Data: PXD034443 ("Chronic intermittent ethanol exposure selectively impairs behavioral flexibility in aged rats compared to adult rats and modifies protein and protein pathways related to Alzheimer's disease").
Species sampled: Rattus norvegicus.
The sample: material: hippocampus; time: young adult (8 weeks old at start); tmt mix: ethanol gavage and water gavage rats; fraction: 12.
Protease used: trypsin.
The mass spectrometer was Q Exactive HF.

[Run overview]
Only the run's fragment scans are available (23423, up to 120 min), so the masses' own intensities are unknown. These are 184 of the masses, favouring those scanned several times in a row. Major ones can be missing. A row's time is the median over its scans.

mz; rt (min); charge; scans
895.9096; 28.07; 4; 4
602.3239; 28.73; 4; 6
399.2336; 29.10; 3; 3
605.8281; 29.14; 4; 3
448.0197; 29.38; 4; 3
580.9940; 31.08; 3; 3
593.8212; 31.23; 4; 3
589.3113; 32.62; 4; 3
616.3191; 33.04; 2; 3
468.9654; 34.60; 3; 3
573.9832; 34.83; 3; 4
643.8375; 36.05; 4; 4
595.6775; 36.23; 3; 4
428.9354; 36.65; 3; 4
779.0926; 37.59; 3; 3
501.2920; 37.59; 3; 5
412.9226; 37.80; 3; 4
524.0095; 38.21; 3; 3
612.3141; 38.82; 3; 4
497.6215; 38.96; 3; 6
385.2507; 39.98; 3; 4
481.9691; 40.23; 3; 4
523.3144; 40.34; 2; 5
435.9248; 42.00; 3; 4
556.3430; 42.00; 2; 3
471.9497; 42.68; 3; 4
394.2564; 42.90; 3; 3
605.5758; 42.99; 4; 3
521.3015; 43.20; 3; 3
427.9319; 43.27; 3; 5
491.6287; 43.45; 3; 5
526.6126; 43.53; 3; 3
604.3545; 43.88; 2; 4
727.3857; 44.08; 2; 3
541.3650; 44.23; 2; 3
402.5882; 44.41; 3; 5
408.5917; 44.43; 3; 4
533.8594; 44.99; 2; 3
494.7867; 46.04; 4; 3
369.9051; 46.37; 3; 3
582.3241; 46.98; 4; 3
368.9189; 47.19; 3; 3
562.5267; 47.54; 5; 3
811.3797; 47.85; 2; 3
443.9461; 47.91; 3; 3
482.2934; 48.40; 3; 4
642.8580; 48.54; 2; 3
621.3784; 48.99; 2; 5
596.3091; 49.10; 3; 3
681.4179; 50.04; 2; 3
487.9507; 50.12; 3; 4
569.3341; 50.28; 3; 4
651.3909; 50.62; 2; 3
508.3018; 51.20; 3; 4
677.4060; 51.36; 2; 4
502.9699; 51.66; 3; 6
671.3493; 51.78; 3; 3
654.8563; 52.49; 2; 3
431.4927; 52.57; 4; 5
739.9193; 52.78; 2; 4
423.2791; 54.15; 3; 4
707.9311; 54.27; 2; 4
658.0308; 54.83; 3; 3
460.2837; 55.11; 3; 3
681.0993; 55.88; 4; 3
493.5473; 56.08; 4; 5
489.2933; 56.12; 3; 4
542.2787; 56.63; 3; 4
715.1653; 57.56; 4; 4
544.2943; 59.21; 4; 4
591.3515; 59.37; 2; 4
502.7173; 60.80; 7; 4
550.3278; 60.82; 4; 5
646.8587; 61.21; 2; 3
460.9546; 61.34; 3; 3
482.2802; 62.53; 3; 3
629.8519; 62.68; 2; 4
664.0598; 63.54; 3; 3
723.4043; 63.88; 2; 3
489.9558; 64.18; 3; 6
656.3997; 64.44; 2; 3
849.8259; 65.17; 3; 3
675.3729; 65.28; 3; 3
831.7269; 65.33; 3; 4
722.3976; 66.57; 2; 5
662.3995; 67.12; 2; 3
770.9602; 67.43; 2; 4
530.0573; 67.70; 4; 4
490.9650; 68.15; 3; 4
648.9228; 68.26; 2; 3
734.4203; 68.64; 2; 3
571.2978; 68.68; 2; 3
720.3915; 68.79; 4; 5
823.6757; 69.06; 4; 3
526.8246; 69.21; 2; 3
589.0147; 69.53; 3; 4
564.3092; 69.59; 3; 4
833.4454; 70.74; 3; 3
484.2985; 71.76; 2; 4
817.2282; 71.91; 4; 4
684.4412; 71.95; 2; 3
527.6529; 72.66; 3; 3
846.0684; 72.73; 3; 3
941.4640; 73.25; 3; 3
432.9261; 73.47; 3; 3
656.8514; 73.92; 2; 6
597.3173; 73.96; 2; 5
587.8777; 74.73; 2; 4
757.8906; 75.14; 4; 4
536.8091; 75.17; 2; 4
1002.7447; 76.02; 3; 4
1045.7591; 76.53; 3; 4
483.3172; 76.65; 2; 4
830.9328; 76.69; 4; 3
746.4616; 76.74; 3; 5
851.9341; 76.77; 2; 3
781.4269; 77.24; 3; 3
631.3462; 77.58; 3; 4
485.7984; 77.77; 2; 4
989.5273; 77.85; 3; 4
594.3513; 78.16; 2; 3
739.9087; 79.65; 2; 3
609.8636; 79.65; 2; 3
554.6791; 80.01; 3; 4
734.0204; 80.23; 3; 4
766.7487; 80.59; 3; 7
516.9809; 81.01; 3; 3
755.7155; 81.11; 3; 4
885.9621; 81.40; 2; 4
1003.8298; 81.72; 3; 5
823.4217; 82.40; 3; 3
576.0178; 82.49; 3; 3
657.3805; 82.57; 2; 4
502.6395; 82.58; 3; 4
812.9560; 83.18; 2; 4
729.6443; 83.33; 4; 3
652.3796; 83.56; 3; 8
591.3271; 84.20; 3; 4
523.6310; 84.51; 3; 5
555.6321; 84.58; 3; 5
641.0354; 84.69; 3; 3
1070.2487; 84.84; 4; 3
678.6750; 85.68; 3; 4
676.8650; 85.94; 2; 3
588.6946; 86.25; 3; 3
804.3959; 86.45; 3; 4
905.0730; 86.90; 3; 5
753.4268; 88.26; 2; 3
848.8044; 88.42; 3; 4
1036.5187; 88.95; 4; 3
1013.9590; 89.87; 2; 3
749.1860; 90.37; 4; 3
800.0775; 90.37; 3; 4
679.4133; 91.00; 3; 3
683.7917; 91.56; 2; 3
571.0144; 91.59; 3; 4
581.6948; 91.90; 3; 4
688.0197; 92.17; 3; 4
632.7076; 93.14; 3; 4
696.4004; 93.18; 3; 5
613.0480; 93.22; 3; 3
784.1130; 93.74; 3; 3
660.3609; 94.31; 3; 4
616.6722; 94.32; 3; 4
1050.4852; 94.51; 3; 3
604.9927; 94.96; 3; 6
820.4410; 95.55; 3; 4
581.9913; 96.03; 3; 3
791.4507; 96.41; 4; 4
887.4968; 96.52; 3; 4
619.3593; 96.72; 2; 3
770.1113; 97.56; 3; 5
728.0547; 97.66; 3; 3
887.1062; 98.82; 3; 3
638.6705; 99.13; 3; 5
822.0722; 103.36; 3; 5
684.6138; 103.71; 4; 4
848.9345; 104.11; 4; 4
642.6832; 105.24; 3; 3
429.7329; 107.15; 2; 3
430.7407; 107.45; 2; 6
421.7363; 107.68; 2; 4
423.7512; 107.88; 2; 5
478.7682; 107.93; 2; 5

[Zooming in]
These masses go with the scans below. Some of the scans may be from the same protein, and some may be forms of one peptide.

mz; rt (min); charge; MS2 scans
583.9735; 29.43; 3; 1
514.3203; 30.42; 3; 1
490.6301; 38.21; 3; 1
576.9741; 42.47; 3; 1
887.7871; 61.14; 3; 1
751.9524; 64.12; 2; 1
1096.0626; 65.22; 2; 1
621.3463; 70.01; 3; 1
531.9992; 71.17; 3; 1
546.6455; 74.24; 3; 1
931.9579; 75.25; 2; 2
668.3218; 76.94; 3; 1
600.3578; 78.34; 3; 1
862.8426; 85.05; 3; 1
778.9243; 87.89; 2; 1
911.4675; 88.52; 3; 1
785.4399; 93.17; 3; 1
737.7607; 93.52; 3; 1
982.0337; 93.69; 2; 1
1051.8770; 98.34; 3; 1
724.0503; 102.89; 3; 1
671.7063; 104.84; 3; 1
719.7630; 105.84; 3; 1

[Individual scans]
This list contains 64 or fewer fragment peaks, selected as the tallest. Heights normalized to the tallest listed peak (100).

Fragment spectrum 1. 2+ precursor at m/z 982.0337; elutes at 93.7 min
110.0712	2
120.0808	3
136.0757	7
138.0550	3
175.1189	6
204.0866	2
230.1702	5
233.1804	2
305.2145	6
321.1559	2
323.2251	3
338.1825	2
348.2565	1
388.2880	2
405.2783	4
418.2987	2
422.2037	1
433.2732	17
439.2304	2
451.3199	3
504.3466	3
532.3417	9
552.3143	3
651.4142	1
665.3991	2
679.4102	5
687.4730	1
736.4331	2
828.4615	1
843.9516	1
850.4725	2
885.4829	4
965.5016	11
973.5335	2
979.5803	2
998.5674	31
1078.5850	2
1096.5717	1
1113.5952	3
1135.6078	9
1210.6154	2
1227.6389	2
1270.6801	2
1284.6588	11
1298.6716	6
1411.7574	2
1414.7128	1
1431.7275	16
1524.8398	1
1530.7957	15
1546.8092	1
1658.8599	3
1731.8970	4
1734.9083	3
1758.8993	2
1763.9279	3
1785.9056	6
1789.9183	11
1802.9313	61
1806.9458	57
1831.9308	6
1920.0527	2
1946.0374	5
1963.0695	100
Peptide matches:
1) [+304.2071]-QVFGNDLGYILTYR | very high
From: Tissue factor (F3, P42533)
Annotation:
1963.0695: precursor
998.5674: y8
433.2732: b1
1431.7275: y12
1530.7957: y13
965.5016: b6
1284.6588: y11
1135.6078: b8
532.3417: b2
136.0757: imm. Y
175.1189: y1
1298.6716: b9
305.2145: tag ion
679.4102: b3
885.4829: y7
405.2783: a1
552.3143: y4
504.3466: a2
1113.5952: y9
120.0808: imm. F
1411.7574: b10
1227.6389: y10
1078.5850: b7
665.3991: y5
439.2304: y3
338.1825: y2
1270.6801: a9
850.4725: b5
736.4331: b4
321.1559: y2-NH3
1210.6154: y10-NH3
1096.5717: y9-NH3
828.4615: y6
422.2037: y3-NH3
651.4142: a3
1414.7128: y12-NH3
1524.8398: b11

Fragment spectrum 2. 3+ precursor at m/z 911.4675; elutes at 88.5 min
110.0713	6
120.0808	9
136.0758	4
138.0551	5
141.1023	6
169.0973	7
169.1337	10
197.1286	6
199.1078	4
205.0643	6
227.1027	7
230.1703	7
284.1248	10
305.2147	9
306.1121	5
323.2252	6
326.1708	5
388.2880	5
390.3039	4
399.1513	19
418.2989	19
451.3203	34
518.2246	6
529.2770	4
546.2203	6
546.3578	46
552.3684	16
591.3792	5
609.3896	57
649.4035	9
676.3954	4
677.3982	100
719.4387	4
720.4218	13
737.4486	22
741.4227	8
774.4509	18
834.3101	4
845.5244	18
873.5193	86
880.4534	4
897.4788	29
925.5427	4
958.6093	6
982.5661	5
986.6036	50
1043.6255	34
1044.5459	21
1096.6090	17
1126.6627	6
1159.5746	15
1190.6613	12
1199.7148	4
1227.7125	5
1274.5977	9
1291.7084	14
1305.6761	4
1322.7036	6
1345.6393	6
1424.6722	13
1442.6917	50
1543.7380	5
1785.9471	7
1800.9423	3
Peptide matches: not identified

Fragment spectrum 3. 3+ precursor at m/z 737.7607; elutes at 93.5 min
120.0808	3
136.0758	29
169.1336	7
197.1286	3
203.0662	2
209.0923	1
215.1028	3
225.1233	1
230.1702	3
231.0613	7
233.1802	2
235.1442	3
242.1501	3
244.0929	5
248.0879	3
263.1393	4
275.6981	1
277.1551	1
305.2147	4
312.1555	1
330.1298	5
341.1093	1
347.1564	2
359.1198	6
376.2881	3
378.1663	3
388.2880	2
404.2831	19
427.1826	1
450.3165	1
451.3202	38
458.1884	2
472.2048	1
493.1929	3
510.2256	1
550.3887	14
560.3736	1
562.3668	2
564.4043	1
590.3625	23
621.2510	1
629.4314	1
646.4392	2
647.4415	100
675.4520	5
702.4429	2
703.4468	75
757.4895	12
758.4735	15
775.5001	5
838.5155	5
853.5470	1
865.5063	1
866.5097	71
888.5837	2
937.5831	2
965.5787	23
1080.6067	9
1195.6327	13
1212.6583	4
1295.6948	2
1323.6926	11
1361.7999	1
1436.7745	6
Peptide matches:
1) [+304.2071]-VWLYVDDQLQPVK[+304.2071] | very high
From: Laminin subunit alpha-5 (Lama5, F1MAN8)
Annotation:
647.4415: y3
703.4468: b3
866.5097: b4
451.3202: y1
136.0758: imm. Y
590.3625: b2
965.5787: b5
404.2831: b1
758.4735: y4-NH3
550.3887: y2
1195.6327: b7
757.4895: y4-H2O
1323.6926: b8
1080.6067: b6
169.1336: internal PV-CO
231.0613: internal DD
359.1198: internal DDQ
1436.7745: b9
838.5155: a4
675.4520: a3
244.0929: internal DQ
330.1298: internal VDD
775.5001: y4
305.2147: tag ion
263.1393: internal YV
378.1663: internal YVD
493.1929: internal YVDD
197.1286: internal PV
235.1442: internal YV-CO
215.1028: internal VD
242.1501: internal QL
376.2881: a1
458.1884: internal VDDQ
1295.6948: a8
888.5837: y5
203.0662: internal DD-CO
562.3668: a2
937.5831: a5
629.4314: y3-H2O
472.2048: internal DDQL
277.1551: internal LY
275.6981: y2^2

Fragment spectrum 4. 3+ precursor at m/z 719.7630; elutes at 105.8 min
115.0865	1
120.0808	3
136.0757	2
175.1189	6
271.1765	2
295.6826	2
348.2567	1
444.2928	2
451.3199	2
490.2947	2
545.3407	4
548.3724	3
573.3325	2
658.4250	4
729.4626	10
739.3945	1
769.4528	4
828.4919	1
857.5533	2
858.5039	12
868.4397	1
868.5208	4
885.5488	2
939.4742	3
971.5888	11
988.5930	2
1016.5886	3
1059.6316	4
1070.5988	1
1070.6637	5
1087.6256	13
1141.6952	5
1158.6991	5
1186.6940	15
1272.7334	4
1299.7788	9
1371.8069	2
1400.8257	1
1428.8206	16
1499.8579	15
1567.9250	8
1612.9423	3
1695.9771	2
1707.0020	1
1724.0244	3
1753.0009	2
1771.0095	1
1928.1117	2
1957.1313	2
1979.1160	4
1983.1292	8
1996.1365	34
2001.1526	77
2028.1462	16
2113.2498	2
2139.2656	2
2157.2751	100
Peptide matches:
1) [+304.2071]-ERPVVMAVLEALTGVLR | very high
From: Importin 4 (Predicted), isoform CRA_b (Ipo4, A6KH24)
Annotation:
2157.2751: precursor
1428.8206: b10
1499.8579: b11
1186.6940: b8
1087.6256: b7
858.5039: y8
971.5888: y9
729.4626: y7
1299.7788: b9
1567.9250: y15
175.1189: y1
1141.6952: y11
1070.6637: y10
1158.6991: a8
868.5208: b5-NH3
1059.6316: a7
1272.7334: y12
658.4250: y6
545.3407: y5
769.4528: b4-NH3
1016.5886: b6
1612.9423: b12
1724.0244: y16
444.2928: y4
1753.0009: b14-H2O
857.5533: a5
271.1765: y2-NH3
1371.8069: y13
573.3325: b2-NH3
885.5488: b5
1695.9771: b13-H2O
988.5930: a6
295.6826: b2^2
1771.0095: b14
1400.8257: a10
1070.5988: b7-NH3
1707.0020: y16-NH3

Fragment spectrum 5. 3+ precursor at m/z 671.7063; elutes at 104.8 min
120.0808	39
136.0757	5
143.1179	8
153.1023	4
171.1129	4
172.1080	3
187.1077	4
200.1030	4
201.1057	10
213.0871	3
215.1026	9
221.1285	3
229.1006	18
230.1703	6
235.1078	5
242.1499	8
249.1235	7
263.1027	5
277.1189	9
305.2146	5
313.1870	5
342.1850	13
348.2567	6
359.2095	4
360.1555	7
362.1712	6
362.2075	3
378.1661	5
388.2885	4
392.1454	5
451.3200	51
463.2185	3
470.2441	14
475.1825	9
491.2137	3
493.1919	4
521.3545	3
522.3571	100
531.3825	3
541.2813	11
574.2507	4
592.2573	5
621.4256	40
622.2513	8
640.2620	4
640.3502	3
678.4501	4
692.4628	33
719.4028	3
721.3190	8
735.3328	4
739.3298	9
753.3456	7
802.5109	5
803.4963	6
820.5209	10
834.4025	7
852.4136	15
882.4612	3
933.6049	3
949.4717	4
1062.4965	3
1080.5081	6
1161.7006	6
Peptide matches:
1) VDFETFLPMLQAVAK[+304.2071] | very high
From: Myosin light chain 6B like 1 (Myl6bl1, D3ZHA7)
Annotation:
522.3571: y2
451.3200: y1
621.4256: y3
120.0808: imm. F
692.4628: y4
229.1006: internal PM
852.4136: b7
470.2441: internal PMLQ
342.1850: internal LPM
541.2813: internal PMLQA
820.5209: y5
201.1057: internal PM-CO
277.1189: internal FE
739.3298: b6
215.1026: b2
721.3190: b6-H2O
143.1179: internal AV-CO
242.1499: internal LQ
834.4025: b7-H2O
249.1235: internal TF
360.1555: internal FET-H2O
803.4963: y5-NH3
362.1712: b3
1080.5081: b9
1161.7006: y8
378.1661: internal FET
313.1870: internal LQA
305.2146: tag ion
235.1078: internal DF-CO
592.2573: b5
263.1027: internal DF
392.1454: internal DFE
171.1129: internal AV
574.2507: b5-H2O
493.1919: internal DFET
187.1077: a2
200.1030: internal QA
949.4717: b8
933.6049: y6
463.2185: a4
1062.4965: b9-H2O
221.1285: internal TF-CO
491.2137: b4
640.3502: internal PMLQAV
172.1080: internal QA-CO
362.2075: internal TFL

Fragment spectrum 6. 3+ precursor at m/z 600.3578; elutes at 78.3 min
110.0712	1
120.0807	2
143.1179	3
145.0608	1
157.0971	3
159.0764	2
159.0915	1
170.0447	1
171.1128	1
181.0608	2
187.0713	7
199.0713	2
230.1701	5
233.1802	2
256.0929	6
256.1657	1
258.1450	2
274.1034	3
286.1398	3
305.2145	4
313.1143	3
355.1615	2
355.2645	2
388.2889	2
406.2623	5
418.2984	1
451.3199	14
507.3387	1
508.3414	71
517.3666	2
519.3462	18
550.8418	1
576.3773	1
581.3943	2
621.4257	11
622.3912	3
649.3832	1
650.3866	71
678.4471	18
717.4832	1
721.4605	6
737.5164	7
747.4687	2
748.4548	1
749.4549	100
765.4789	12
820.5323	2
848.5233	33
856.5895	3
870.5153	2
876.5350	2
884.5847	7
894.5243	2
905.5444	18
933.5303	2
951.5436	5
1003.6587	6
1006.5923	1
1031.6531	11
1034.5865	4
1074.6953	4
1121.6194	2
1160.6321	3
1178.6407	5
Peptide matches:
1) [+304.2071]-TLMVVGESGLGK[+304.2071] | very high
From: Septin-7 (Septin7, Q9WVC0) (or a close relative)
Annotation:
749.4549: b4
650.3866: b3
508.3414: y2
848.5233: b5
519.3462: b2
678.4471: y4
905.5444: b6
451.3199: y1
765.4789: y5
621.4257: y3
187.0713: internal GE
721.4605: a4
256.0929: internal GES-H2O
951.5436: y7
406.2623: b1
1178.6407: b9
305.2145: tag ion
1034.5865: b7
157.0971: internal VG
622.3912: a3
286.1398: internal VGE
274.1034: internal GES
143.1179: internal GL-CO
1160.6321: b9-H2O
159.0764: internal GE-CO
1121.6194: b8
894.5243: y6
258.1450: internal SGL
747.4687: y5-H2O
820.5323: a5
933.5303: y7-H2O
256.1657: internal VVG
748.4548: y5-NH3
1006.5923: a7
145.0608: internal SG
171.1128: internal GL

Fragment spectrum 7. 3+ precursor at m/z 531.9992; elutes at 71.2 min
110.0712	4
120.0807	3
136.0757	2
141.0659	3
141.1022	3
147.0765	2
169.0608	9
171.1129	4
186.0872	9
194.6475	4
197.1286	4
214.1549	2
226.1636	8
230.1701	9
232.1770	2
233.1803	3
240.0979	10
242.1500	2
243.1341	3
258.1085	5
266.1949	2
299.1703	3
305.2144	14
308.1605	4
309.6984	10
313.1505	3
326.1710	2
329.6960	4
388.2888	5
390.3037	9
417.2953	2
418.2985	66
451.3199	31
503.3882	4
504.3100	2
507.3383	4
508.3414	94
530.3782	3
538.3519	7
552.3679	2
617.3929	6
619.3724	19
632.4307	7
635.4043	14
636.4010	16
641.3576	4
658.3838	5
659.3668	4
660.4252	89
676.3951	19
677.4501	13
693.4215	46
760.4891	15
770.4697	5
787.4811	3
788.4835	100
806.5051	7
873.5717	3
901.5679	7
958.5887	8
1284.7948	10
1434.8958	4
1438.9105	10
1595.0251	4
Peptide matches:
1) [+304.2071]-LIEQLGQGK[+304.2071] | very high
From: Protein phosphatase 4, regulatory subunit 4 (Ppp4r4, A0A8I6ADF5)
Annotation:
788.4835: b4
508.3414: y2
660.4252: b3
418.2985: b1
693.4215: y4
451.3199: y1
676.3951: y4-NH3
619.3724: y3-NH3
636.4010: y3
760.4891: a4
305.2144: tag ion
240.0979: internal EQ-H2O
390.3037: a1
186.0872: internal GQ
226.1636: y1^2
958.5887: b6
806.5051: y5
632.4307: a3
901.5679: b5
770.4697: b4-H2O
258.1085: internal EQ
503.3882: a2
171.1129: internal LG
299.1703: internal QLG
243.1341: internal IE
873.5717: a5
214.1549: internal QL-CO
242.1500: internal QL

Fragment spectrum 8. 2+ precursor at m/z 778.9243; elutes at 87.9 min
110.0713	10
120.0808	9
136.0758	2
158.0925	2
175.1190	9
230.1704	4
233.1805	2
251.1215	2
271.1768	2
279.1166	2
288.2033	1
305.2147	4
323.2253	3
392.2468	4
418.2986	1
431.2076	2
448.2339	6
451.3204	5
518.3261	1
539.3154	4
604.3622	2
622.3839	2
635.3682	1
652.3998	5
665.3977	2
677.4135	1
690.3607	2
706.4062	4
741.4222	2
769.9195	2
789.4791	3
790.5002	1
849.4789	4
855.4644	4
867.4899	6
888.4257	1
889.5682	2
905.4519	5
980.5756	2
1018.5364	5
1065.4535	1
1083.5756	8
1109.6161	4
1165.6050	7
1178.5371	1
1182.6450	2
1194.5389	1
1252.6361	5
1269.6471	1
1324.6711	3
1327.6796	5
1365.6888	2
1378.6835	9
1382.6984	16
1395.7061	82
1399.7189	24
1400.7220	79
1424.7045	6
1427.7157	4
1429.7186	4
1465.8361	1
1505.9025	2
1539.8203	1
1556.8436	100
Peptide matches:
1) [+304.2071]-SFLQSLEC[+57.0215]LR | very high
From: Uncharacterized protein C11orf96 homolog (Ag2, A8IHN8)
Annotation:
1556.8436: precursor
175.1190: y1
120.0808: imm. F
1165.6050: y9
867.4899: b5
448.2339: y3
652.3998: b3
1018.5364: y8
905.4519: y7
392.2468: b1
1109.6161: b7
539.3154: b2
849.4789: b5-H2O
305.2147: tag ion
980.5756: b6
431.2076: y3-NH3
769.9195: precursor-H2O^2
158.0925: y1-NH3
271.1768: y2-NH3
690.3607: y5
288.2033: y2
888.4257: y7-NH3
1269.6471: b8

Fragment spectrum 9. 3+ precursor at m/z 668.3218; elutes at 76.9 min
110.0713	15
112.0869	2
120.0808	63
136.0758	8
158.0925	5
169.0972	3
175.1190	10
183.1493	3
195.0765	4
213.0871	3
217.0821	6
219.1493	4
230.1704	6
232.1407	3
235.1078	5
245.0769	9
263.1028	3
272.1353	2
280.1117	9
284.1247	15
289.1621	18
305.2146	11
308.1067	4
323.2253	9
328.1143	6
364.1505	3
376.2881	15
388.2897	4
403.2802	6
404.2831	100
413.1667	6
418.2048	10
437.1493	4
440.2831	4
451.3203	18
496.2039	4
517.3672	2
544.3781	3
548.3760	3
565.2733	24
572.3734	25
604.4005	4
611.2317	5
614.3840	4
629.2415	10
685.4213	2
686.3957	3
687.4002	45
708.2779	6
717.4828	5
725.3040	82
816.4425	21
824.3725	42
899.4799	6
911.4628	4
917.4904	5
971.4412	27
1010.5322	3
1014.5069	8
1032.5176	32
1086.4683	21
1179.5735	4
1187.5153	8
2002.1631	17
Peptide matches:
1) [+304.2071]-VPADETDFVC[+57.0215]FEGGR | very high
From: MIA SH3 domain ER export factor 3 (Mia3, A0ABK0LMS4)
Annotation:
404.2831: b1
725.3040: y6
120.0808: imm. F
687.4002: b4
824.3725: y7
1032.5176: b7
971.4412: y8
572.3734: b3
565.2733: y5
1086.4683: y9
816.4425: b5
289.1621: y3
376.2881: a1
284.1247: internal PAD
305.2146: tag ion
175.1190: y1
418.2048: y4
629.2415: internal PADETD
245.0769: internal DE
280.1117: internal C[+57.0215]F-CO
1187.5153: y10
1014.5069: b7-H2O
217.0821: internal TD
708.2779: y6-NH3
413.1667: internal PADE
899.4799: b6-H2O
158.0925: y1-NH3
235.1078: internal DF-CO
917.4904: b6
308.1067: internal C[+57.0215]F
437.1493: internal C[+57.0215]FE
169.0972: internal PA
263.1028: internal DF
232.1407: y2
544.3781: a3
364.1505: internal TDF
272.1353: y3-NH3
112.0869: imm. R-NH3

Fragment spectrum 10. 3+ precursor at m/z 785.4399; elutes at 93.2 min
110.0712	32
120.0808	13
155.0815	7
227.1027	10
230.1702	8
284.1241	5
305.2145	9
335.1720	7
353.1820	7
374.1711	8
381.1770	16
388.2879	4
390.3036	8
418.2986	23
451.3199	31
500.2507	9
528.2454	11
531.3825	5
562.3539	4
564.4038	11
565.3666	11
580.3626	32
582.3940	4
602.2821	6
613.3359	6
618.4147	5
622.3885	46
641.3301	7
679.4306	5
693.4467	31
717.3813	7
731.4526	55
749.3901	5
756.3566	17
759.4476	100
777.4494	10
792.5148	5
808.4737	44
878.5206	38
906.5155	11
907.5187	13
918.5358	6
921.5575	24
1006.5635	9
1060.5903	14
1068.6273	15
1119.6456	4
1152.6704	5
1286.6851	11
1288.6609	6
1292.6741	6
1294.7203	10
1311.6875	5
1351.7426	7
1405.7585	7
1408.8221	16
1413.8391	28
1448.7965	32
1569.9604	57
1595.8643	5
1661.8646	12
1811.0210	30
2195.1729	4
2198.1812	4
Peptide matches:
1) [+304.2071]-LFGHFPGPEFLDIEK[+304.2071] | very high
From: Rho GTPase-activating protein 12 (Arhgap12, A0A8I6AN18)
Annotation:
759.4476: b4
731.4526: a4
622.3885: b3
808.4737: y4
878.5206: a5
1448.7965: y10
110.0712: imm. H
580.3626: y2
451.3199: y1
693.4467: y3
921.5575: y5
418.2986: b1
381.1770: internal PGPE
1068.6273: y6
1060.5903: b7
907.5187: b5 M+1
120.0808: imm. F
1661.8646: b12
565.3666: b2
1286.6851: b9
906.5155: b5
528.2454: internal PGPEF
1294.7203: y8
227.1027: internal PE
305.2145: tag ion
374.1711: internal PEF
390.3036: a1
1351.7426: y9
641.3301: internal PGPEFL
717.3813: b10^2
155.0815: internal PG
602.2821: internal PEFLD
284.1241: internal GPE
1595.8643: y11
562.3539: y2-H2O

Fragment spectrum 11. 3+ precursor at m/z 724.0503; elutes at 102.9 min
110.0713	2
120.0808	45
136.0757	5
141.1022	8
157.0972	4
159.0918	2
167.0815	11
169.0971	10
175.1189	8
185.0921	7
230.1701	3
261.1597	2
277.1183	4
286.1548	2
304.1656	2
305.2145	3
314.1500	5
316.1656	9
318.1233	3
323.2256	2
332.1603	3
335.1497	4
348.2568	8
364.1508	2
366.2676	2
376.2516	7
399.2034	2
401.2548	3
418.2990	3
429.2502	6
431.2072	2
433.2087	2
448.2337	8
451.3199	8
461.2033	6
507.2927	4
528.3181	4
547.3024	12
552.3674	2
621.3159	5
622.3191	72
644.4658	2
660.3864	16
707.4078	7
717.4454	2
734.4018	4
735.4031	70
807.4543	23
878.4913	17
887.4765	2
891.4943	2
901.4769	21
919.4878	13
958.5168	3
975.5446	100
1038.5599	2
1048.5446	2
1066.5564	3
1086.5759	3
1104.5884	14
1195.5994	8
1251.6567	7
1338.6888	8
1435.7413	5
Peptide matches:
1) [+304.2071]-AMDLPSFEPAFLVLC[+57.0215]R | very high
From: Mitogen-activated protein kinase kinase kinase 4 (Map3k4, A0A8I5ZUS1)
Annotation:
975.5446: y8
622.3191: b3
735.4031: b4
120.0808: imm. F
807.4543: y6
901.4769: b6-H2O
878.4913: y7
660.3864: y5
1104.5884: y9
919.4878: b6
547.3024: y4
167.0815: internal PS-H2O
169.0971: internal PA
316.1656: internal PAF
348.2568: a1
141.1022: internal PA-CO
1195.5994: b8
1338.6888: y11
175.1189: y1
448.2337: y3
1251.6567: y10
376.2516: b1
185.0921: internal PS
707.4078: a4
429.2502: internal PAFL
461.2033: internal PSFE
314.1500: internal PSF-H2O
1435.7413: y12
277.1183: internal FE
507.2927: b2
157.0972: internal PS-CO
335.1497: y2
528.3181: internal PAFLV
318.1233: y2-NH3
1066.5564: b7
332.1603: internal PSF
958.5168: y8-NH3
1086.5759: y9-H2O
305.2145: tag ion
1038.5599: a7
431.2072: y3-NH3
1048.5446: b7-H2O
261.1597: internal FL
891.4943: a6
364.1508: internal SFE

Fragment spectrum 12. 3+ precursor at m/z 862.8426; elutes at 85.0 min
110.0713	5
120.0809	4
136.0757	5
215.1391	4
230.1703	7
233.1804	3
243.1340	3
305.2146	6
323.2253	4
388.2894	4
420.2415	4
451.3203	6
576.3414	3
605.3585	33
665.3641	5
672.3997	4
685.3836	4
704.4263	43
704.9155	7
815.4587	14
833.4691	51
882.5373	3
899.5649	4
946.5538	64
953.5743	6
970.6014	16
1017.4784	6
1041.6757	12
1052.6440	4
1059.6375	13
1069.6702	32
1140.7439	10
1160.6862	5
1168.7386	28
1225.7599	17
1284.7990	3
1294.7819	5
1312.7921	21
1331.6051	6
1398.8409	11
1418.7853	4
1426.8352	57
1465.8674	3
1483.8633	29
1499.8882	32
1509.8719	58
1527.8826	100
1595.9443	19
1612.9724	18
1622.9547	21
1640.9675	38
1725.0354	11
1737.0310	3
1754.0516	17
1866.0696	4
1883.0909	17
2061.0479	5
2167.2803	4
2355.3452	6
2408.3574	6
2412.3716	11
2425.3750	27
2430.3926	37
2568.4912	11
Peptide matches:
1) [+304.2071]-DRLPLAVVGSNTIIEVN[-17.0265]GK[+304.2071] | moderate
From: Septin-7 (Septin7, Q9WVC0), if the peptide is right
Annotation:
1527.8826: b12
946.5538: y6
1509.8719: b12-H2O
1426.8352: b11
833.4691: y5
704.4263: y4
1640.9675: b13
605.3585: y3
1069.6702: b7
1499.8882: a12
1168.7386: b8
1312.7921: b10
1622.9547: b13-H2O
1612.9724: a13
1754.0516: b14
1883.0909: b15
1225.7599: b9
970.6014: b6
815.4587: y5-H2O
1059.6375: y7
1041.6757: a7
1398.8409: a11
1140.7439: a8
704.9155: b11-H2O^2
451.3203: y1
305.2146: tag ion
953.5743: b6-NH3
1294.7819: b10-H2O
1160.6862: y8
1418.7853: y11
215.1391: internal TI
1052.6440: b7-NH3
420.2415: b1
672.3997: b3-NH3
2167.2803: y18
899.5649: b5
1866.0696: b15-NH3
576.3414: b2
243.1340: internal IE
1737.0310: b14-NH3
1284.7990: a10
882.5373: b5-NH3

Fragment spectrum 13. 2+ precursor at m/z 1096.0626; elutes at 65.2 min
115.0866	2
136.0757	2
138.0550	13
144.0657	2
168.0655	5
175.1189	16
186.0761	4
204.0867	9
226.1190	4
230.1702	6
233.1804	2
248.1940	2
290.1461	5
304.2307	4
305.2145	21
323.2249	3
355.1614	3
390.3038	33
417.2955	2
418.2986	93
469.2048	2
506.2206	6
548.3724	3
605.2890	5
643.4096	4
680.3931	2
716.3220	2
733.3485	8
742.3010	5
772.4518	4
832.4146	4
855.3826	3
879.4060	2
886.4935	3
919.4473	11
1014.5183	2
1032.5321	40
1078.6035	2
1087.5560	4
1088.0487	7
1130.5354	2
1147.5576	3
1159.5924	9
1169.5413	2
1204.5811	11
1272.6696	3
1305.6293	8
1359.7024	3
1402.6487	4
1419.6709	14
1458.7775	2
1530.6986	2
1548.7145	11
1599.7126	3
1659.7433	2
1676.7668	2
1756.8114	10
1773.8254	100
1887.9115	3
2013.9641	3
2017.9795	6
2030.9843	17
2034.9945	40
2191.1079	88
Peptide matches:
1) [+304.2071]-LPQENTGDISVQVSEDR | very high
From: MIA SH3 domain ER export factor 3 (Mia3, A0ABK0LMS4)
Annotation:
1773.8254: y16
418.2986: b1
2191.1079: precursor
1032.5321: y9
390.3038: a1
305.2145: tag ion
175.1189: y1
1419.6709: y13
919.4473: y8
1548.7145: y14
1204.5811: y11
1756.8114: y16-NH3
1159.5924: b8
1305.6293: y12
733.3485: y6
1088.0487: precursor-NH3^2 M+1
506.2206: y4
605.2890: y5
290.1461: y2
643.4096: b3
772.4518: b4
1087.5560: precursor-NH3^2
832.4146: y7
226.1190: internal PQ
1402.6487: y13-NH3
886.4935: b5
1359.7024: b10
355.1614: internal PQE
1272.6696: b9
1147.5576: y10
1676.7668: y15
1130.5354: y10-NH3
1014.5183: y9-H2O
1530.6986: y14-H2O
469.2048: internal PQEN
1659.7433: y15-NH3
1458.7775: b11
716.3220: y6-NH3

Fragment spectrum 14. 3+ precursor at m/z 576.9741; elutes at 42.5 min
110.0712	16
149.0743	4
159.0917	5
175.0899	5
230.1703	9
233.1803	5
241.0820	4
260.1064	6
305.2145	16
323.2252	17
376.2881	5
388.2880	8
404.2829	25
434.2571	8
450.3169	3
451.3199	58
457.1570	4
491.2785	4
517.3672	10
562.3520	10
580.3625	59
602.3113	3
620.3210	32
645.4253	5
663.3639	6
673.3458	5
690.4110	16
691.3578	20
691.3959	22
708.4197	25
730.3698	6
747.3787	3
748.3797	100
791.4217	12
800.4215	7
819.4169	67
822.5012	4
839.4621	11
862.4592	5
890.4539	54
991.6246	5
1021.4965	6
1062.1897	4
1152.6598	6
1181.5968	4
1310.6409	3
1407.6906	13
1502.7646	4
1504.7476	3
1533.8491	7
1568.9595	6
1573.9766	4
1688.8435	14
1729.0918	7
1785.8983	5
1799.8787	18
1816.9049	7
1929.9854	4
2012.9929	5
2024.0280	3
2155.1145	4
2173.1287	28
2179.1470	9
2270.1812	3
Peptide matches:
1) [+304.2071]-EGEAGAAMQEK[+304.2071] | very high
From: RCG19966 (Tspyl4, F7EPM0)
Annotation:
748.3797: b5
819.4169: b6
580.3625: y2
451.3199: y1
890.4539: b7
620.3210: b3
708.4197: y3
691.3959: y3-NH3
691.3578: b4
305.2145: tag ion
690.4110: y3-H2O
791.4217: a6
839.4621: y4
562.3520: y2-H2O
434.2571: b1
1021.4965: b8
260.1064: internal MQ
663.3639: a4
730.3698: b5-H2O
862.4592: a7
673.3458: b4-H2O
491.2785: b2
602.3113: b3-H2O

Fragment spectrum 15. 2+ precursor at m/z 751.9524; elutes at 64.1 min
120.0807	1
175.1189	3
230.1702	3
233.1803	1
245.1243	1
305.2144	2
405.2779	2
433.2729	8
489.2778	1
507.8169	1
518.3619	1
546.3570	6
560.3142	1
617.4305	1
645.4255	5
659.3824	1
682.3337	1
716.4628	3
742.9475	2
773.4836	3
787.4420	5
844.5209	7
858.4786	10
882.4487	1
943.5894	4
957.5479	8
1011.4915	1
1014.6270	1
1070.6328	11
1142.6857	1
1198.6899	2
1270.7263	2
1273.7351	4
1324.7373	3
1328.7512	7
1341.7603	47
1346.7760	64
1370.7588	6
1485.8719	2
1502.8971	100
Peptide matches:
1) [+304.2071]-QLVAGAVAGAVSR | very high
From: Mitochondrial adenyl nucleotide antiporter SLC25A23 (Slc25a23, M0R4V4)
Annotation:
1502.8971: precursor
1070.6328: y12
858.4786: y10
957.5479: y11
433.2729: b1
844.5209: b6
546.3570: b2
645.4255: b3
787.4420: y9
943.5894: b7
175.1189: y1
773.4836: b5
716.4628: b4
742.9475: precursor-H2O^2
305.2144: tag ion
405.2779: a1
245.1243: y2-NH3
560.3142: y6
518.3619: a2
1142.6857: b10
1014.6270: b8
489.2778: y5
659.3824: y7
617.4305: a3

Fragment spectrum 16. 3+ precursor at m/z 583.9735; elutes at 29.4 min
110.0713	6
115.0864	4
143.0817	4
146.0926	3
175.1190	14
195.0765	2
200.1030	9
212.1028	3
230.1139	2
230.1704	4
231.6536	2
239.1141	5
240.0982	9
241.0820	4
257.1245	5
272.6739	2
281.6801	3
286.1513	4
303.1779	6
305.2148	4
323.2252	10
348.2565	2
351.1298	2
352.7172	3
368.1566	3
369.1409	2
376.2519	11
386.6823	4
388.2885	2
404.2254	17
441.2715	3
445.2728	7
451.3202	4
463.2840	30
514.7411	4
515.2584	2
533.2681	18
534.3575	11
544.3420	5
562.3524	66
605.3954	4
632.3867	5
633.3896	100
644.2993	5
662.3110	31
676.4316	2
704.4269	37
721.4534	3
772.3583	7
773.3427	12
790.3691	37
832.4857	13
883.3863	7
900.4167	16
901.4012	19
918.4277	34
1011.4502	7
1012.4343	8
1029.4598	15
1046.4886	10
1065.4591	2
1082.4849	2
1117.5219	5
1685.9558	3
Peptide matches:
1) [+304.2071]-ASVAAQQQEETQR | very high
From: RING-type E3 ubiquitin transferase (Zfp598, D3ZR64)
Annotation:
633.3896: b4
562.3524: b3
704.4269: b5
790.3691: y6
918.4277: y7
662.3110: y5
463.2840: b2
901.4012: y7-NH3
533.2681: y4
404.2254: y3
900.4167: y7-H2O
1029.4598: y8-NH3
175.1190: y1
832.4857: b6
773.3427: y6-NH3
376.2519: b1
534.3575: a3
1046.4886: y8
200.1030: internal AQ
445.2728: b2-H2O
772.3583: y6-H2O
303.1779: y2
544.3420: b3-H2O
644.2993: y5-H2O
257.1245: internal QQ
1117.5219: y9
143.0817: internal AA
305.2148: tag ion
286.1513: y2-NH3
115.0864: internal AA-CO
605.3954: a4
514.7411: y8-H2O^2
386.6823: y6-H2O^2
212.1028: internal TQ-H2O
515.2584: y4-H2O
230.1139: internal TQ
676.4316: a5
348.2565: a1

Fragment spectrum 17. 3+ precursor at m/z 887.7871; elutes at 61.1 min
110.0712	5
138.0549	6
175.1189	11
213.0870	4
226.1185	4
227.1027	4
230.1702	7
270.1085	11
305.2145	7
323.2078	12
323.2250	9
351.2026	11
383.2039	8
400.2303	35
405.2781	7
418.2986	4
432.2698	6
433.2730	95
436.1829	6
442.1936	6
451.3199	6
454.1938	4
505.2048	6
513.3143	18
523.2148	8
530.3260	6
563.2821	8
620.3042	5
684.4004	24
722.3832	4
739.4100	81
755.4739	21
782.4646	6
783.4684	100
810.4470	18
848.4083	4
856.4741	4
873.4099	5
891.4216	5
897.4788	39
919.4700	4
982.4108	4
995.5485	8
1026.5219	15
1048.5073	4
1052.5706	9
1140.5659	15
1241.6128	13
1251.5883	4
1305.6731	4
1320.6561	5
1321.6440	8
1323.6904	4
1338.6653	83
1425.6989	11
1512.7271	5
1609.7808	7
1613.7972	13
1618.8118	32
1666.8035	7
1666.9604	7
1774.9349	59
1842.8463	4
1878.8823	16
Peptide matches:
1) [+304.2071]-QPPGVPN[+0.9840]GPSSPTNESAPELPQR | very high
From: WAS/WASL interacting protein family, member 2 (Wipf2, D3ZUD3)
Annotation:
783.4684: b5
433.2730: b1
1338.6653: y12
739.4100: y6
897.4788: y8
400.2303: y3
1618.8118: b14-NH3
684.4004: b4
755.4739: a5
513.3143: y4
810.4470: y7
1878.8823: y18
1026.5219: y9
1140.5659: y10
1241.6128: y11
1425.6989: y13
175.1189: y1
270.1085: internal PN[+0.9840]G
351.2026: internal PPGV
1052.5706: b8
1321.6440: y12-NH3
995.5485: b7
563.2821: internal PPGVPN[+0.9840]
383.2039: y3-NH3
1609.7808: y15
405.2781: a1
305.2145: tag ion
1666.8035: y16
442.1936: internal PTNE
530.3260: b2
891.4216: y17^2
1320.6561: y12-H2O
1512.7271: y14
1305.6731: b11-H2O
227.1027: internal PE
226.1185: internal PQ
213.0870: internal PN[+0.9840]
722.3832: y6-NH3
1323.6904: b11
454.1938: internal PN[+0.9840]GPS

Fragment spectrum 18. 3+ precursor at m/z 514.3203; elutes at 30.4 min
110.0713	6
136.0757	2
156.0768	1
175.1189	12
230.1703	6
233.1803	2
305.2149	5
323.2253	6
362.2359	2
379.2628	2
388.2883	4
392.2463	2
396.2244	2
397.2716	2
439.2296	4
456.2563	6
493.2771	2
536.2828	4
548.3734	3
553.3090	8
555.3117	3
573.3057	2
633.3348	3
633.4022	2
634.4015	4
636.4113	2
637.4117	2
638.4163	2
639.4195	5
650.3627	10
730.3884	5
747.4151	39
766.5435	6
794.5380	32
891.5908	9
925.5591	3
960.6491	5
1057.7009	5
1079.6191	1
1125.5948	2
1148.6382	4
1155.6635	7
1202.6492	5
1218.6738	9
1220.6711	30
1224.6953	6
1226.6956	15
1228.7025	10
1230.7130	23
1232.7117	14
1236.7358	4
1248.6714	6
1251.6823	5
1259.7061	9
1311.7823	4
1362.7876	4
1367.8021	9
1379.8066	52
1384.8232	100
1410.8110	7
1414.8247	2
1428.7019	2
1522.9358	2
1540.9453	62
Peptide matches:
1) [+304.2071]-GK[+304.2071]PPPPPSR | very high
From: WAS/WASL interacting protein family, member 2 (Wipf2, D3ZUD3)
Annotation:
1540.9453: precursor
747.4151: y7
794.5380: b2
175.1189: y1
650.3627: y6
891.5908: b3
553.3090: y5
766.5435: a2
456.2563: y4
305.2149: tag ion
730.3884: y7-NH3
439.2296: y4-NH3
536.2828: y5-NH3
633.3348: y6-NH3
362.2359: b1
573.3057: internal PPPPPS

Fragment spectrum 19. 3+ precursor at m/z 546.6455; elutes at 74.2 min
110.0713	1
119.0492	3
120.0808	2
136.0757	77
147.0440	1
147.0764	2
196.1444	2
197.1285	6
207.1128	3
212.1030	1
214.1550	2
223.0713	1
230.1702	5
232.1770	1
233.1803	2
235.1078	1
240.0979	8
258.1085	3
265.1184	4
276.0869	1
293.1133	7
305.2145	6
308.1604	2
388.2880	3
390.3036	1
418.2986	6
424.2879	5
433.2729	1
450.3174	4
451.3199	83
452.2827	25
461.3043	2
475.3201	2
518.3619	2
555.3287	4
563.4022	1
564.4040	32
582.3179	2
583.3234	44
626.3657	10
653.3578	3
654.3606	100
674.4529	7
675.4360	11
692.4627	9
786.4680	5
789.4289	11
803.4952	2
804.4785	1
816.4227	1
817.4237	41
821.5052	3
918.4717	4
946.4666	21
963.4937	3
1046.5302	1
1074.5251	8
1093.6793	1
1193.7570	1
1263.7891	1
Peptide matches:
1) [+304.2071]-FMAYEQIK[+304.2071] | very high
From: Mitochondrial adenyl nucleotide antiporter SLC25A23 (Slc25a23, M0R4V4)
Annotation:
654.3606: b3
451.3199: y1
136.0757: imm. Y
583.3234: b2
817.4237: b4
564.4040: y2
452.2827: b1
946.4666: b5
789.4289: a4
675.4360: y3-NH3
626.3657: a3
692.4627: y3
240.0979: internal EQ-H2O
1074.5251: b6
674.4529: y3-H2O
293.1133: internal YE
305.2145: tag ion
424.2879: a1
555.3287: a2
265.1184: internal YE-CO
918.4717: a5
821.5052: y4
258.1085: internal EQ
207.1128: internal AY-CO
803.4952: y4-H2O
120.0808: imm. F
1046.5302: a6
235.1078: internal AY
804.4785: y4-NH3

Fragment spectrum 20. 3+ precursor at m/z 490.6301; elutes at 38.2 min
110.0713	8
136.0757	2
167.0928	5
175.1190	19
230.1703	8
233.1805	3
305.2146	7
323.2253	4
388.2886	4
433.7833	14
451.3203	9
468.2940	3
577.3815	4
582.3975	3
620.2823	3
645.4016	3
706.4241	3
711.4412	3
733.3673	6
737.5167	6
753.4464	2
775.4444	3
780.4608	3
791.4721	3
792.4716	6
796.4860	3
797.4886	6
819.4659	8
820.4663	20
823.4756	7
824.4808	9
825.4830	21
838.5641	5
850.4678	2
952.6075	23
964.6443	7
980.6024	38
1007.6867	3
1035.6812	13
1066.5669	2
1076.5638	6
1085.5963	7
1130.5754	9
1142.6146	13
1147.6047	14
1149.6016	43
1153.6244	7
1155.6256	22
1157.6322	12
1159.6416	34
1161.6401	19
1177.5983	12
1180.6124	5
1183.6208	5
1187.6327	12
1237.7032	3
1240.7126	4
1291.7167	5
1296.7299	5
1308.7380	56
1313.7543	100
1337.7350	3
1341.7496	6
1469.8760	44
Peptide matches:
1) [+304.2071]-K[+304.2071]LNAMER | high
From: HECT domain E3 ubiquitin protein ligase 4 (Hectd4, A0A8I5ZZM0)
Annotation:
1469.8760: precursor
175.1190: y1
1035.6812: b4
964.6443: b3
305.2146: tag ion
733.3673: y6
737.5167: b1
1007.6867: a4
620.2823: y5

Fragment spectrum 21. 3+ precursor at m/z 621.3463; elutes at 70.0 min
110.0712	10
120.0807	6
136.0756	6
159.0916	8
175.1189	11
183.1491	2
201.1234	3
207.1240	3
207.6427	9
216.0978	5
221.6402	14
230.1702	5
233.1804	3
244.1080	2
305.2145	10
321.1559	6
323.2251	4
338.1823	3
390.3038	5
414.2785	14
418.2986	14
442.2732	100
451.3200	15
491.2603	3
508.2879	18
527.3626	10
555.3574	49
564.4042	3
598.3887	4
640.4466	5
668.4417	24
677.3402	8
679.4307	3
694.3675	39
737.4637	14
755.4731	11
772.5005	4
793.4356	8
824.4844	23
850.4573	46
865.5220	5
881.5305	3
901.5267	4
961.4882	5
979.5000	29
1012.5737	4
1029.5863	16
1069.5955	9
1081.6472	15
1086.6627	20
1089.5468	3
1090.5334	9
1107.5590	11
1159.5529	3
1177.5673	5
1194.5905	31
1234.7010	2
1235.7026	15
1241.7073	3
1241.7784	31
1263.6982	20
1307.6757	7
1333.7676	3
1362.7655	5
Peptide matches:
1) [+304.2071]-HILSQEGVWGLYR | very high
From: Mitochondrial adenyl nucleotide antiporter SLC25A23 (Slc25a23, M0R4V4)
Annotation:
442.2732: b1
555.3574: b2
850.4573: y7
694.3675: y5
1194.5905: y10
979.5000: y8
668.4417: b3
508.2879: y4
737.4637: b4-H2O
414.2785: a1
221.6402: b1^2
755.4731: b4
1107.5590: y9
175.1189: y1
527.3626: a2
305.2145: tag ion
110.0712: imm. H
1090.5334: y9-NH3
1069.5955: b7
159.0916: imm. W
677.3402: y5-NH3
793.4356: y6
1307.6757: y11
136.0756: imm. Y
321.1559: y2-NH3
216.0978: internal SQ
640.4466: a3
961.4882: y8-H2O
1177.5673: y10-NH3
865.5220: b5-H2O
1012.5737: b6
1089.5468: y9-H2O
338.1823: y2
491.2603: y4-NH3
201.1234: internal LS
244.1080: internal WG

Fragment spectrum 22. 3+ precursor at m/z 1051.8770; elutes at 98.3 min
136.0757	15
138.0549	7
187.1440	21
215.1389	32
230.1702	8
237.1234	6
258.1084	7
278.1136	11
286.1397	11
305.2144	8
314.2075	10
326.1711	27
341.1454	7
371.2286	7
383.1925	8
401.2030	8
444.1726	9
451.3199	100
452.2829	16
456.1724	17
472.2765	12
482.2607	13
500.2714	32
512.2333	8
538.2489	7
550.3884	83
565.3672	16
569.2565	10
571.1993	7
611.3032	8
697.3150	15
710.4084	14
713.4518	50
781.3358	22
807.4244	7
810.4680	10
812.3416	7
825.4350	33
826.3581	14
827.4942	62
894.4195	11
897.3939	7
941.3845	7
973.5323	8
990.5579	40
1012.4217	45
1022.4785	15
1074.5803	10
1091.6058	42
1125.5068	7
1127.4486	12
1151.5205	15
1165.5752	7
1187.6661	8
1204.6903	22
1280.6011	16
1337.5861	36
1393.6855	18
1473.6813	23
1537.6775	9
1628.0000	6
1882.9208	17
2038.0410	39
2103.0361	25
Peptide matches:
1) TLVGEPLDPDQDLQEADILTYNYVK[+304.2071] | very high
From: HECT domain E3 ubiquitin protein ligase 4 (Hectd4, A0A8I5ZZM0)
Annotation:
451.3199: y1
550.3884: y2
827.4942: y4
713.4518: y3
1091.6058: y6
990.5579: y5
825.4350: b8
215.1389: b2
500.2714: b5
326.1711: internal PLD
1204.6903: y7
187.1440: a2
1393.6855: b13
456.1724: internal DPDQ
1280.6011: b12
136.0757: imm. Y
697.3150: internal PDQDLQ
710.4084: b7
482.2607: b5-H2O
472.2765: a5
286.1397: internal VGE
278.1136: internal YN
314.2075: b3
1074.5803: y6-NH3
810.4680: y4-NH3
569.2565: internal PDQDL
444.1726: internal QEAD
305.2144: tag ion
973.5323: y5-NH3
383.1925: internal VGEP
1187.6661: y7-NH3
1165.5752: b11
538.2489: internal PLDPD
341.1454: internal PDQ
258.1084: internal QE
371.2286: b4
807.4244: b8-H2O

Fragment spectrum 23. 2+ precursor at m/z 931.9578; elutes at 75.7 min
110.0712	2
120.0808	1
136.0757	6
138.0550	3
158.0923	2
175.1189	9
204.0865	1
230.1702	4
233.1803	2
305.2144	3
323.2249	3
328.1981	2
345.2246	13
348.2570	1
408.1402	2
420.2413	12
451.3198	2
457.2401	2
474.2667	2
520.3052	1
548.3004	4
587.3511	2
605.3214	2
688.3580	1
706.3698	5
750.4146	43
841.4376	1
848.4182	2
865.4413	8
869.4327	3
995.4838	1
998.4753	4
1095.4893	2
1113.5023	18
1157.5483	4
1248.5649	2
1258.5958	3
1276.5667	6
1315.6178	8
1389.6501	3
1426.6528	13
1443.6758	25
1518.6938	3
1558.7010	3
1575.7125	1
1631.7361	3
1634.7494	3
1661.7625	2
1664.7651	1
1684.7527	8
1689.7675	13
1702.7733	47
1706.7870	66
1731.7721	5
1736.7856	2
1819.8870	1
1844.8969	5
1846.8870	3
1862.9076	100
Peptide matches:
1) [+304.2071]-DQGTYEDYLEGLR | very high
From: Myosin light chain 6B like 1 (Myl6bl1, D3ZHA7)
Annotation:
1862.9076: precursor
750.4146: y6
1443.6758: y12
1113.5023: b7
1426.6528: y12-NH3
345.2246: y3
420.2413: b1
175.1189: y1
865.4413: y7
1315.6178: y11
1276.5667: b8
136.0757: imm. Y
706.3698: b4
1157.5483: y9
998.4753: b6
548.3004: b2
1558.7010: b11-NH3
1518.6938: b10
305.2144: tag ion
869.4327: b5
1258.5958: y10
1389.6501: b9
158.0923: y1-NH3
605.3214: b3
328.1981: y3-NH3
587.3511: y5
474.2667: y4
457.2401: y4-NH3
1248.5649: a8
1095.4893: b7-H2O
848.4182: y7-NH3
408.1402: internal YED
1575.7125: b11
688.3580: b4-H2O
520.3052: a2
841.4376: a5

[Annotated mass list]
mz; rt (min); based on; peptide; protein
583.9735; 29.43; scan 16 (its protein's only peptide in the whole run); [+304.2071]-ASVAAQQQEETQR; Zfp598 (rests on one peptide)
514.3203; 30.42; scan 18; [+304.2071]-GK[+304.2071]PPPPPSR; Wipf2
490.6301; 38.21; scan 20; [+304.2071]-K[+304.2071]LNAMER; Hectd4
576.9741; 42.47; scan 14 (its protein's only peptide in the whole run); [+304.2071]-EGEAGAAMQEK[+304.2071]; Tspyl4 (rests on one peptide)
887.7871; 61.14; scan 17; [+304.2071]-QPPGVPN[+0.9840]GPSSPTNESAPELPQR; Wipf2
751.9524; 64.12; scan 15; [+304.2071]-QLVAGAVAGAVSR; Slc25a23
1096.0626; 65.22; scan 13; [+304.2071]-LPQENTGDISVQVSEDR; Mia3
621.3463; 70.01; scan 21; [+304.2071]-HILSQEGVWGLYR; Slc25a23
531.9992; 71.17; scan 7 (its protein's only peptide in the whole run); [+304.2071]-LIEQLGQGK[+304.2071]; Ppp4r4 (rests on one peptide)
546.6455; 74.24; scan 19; [+304.2071]-FMAYEQIK[+304.2071]; Slc25a23
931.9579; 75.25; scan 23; [+304.2071]-DQGTYEDYLEGLR; Myl6bl1
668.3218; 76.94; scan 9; [+304.2071]-VPADETDFVC[+57.0215]FEGGR; Mia3
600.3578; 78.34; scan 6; [+304.2071]-TLMVVGESGLGK[+304.2071]; Septin7 (or a close relative)
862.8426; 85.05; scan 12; [+304.2071]-DRLPLAVVGSNTIIEVN[-17.0265]GK[+304.2071] (uncertain); Septin7, if the peptide is right
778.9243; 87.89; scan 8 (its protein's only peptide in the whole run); [+304.2071]-SFLQSLEC[+57.0215]LR; Ag2 (rests on one peptide)
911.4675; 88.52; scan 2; not assigned; -
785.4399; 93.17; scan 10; [+304.2071]-LFGHFPGPEFLDIEK[+304.2071]; Arhgap12
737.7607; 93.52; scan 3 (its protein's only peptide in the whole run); [+304.2071]-VWLYVDDQLQPVK[+304.2071]; Lama5 (rests on one peptide)
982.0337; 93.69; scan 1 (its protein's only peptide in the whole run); [+304.2071]-QVFGNDLGYILTYR; F3 (rests on one peptide)
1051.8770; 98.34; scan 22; TLVGEPLDPDQDLQEADILTYNYVK[+304.2071]; Hectd4
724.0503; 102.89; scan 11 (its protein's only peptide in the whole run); [+304.2071]-AMDLPSFEPAFLVLC[+57.0215]R; Map3k4 (rests on one peptide)
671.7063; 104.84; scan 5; VDFETFLPMLQAVAK[+304.2071]; Myl6bl1
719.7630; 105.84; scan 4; [+304.2071]-ERPVVMAVLEALTGVLR; Ipo4

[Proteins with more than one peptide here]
- Scans 5 and 23: 2 peptides of Myosin light chain 6B like 1 (Myl6bl1, D3ZHA7). These scans cover residues 121-135 and 138-150 of its 207 residues.
- Scans 9 and 13: 2 peptides of MIA SH3 domain ER export factor 3 (Mia3, A0ABK0LMS4). These scans cover residues 115-129 and 1053-1069 of its 1968 residues.
- Scans 15, 19 and 21: 3 peptides of Mitochondrial adenyl nucleotide antiporter SLC25A23 (Slc25a23, M0R4V4). These scans cover residues 187-199, 259-266 and 423-435 of its 544 residues.
- Scans 17 and 18: 2 peptides of WAS/WASL interacting protein family, member 2 (Wipf2, D3ZUD3). These scans cover residues 257-279 and 357-365 of its 440 residues.
- Scans 20 and 22: 2 peptides of HECT domain E3 ubiquitin protein ligase 4 (Hectd4, A0A8I5ZZM0). These scans cover residues 1456-1462 and 4239-4263 of its 4506 residues.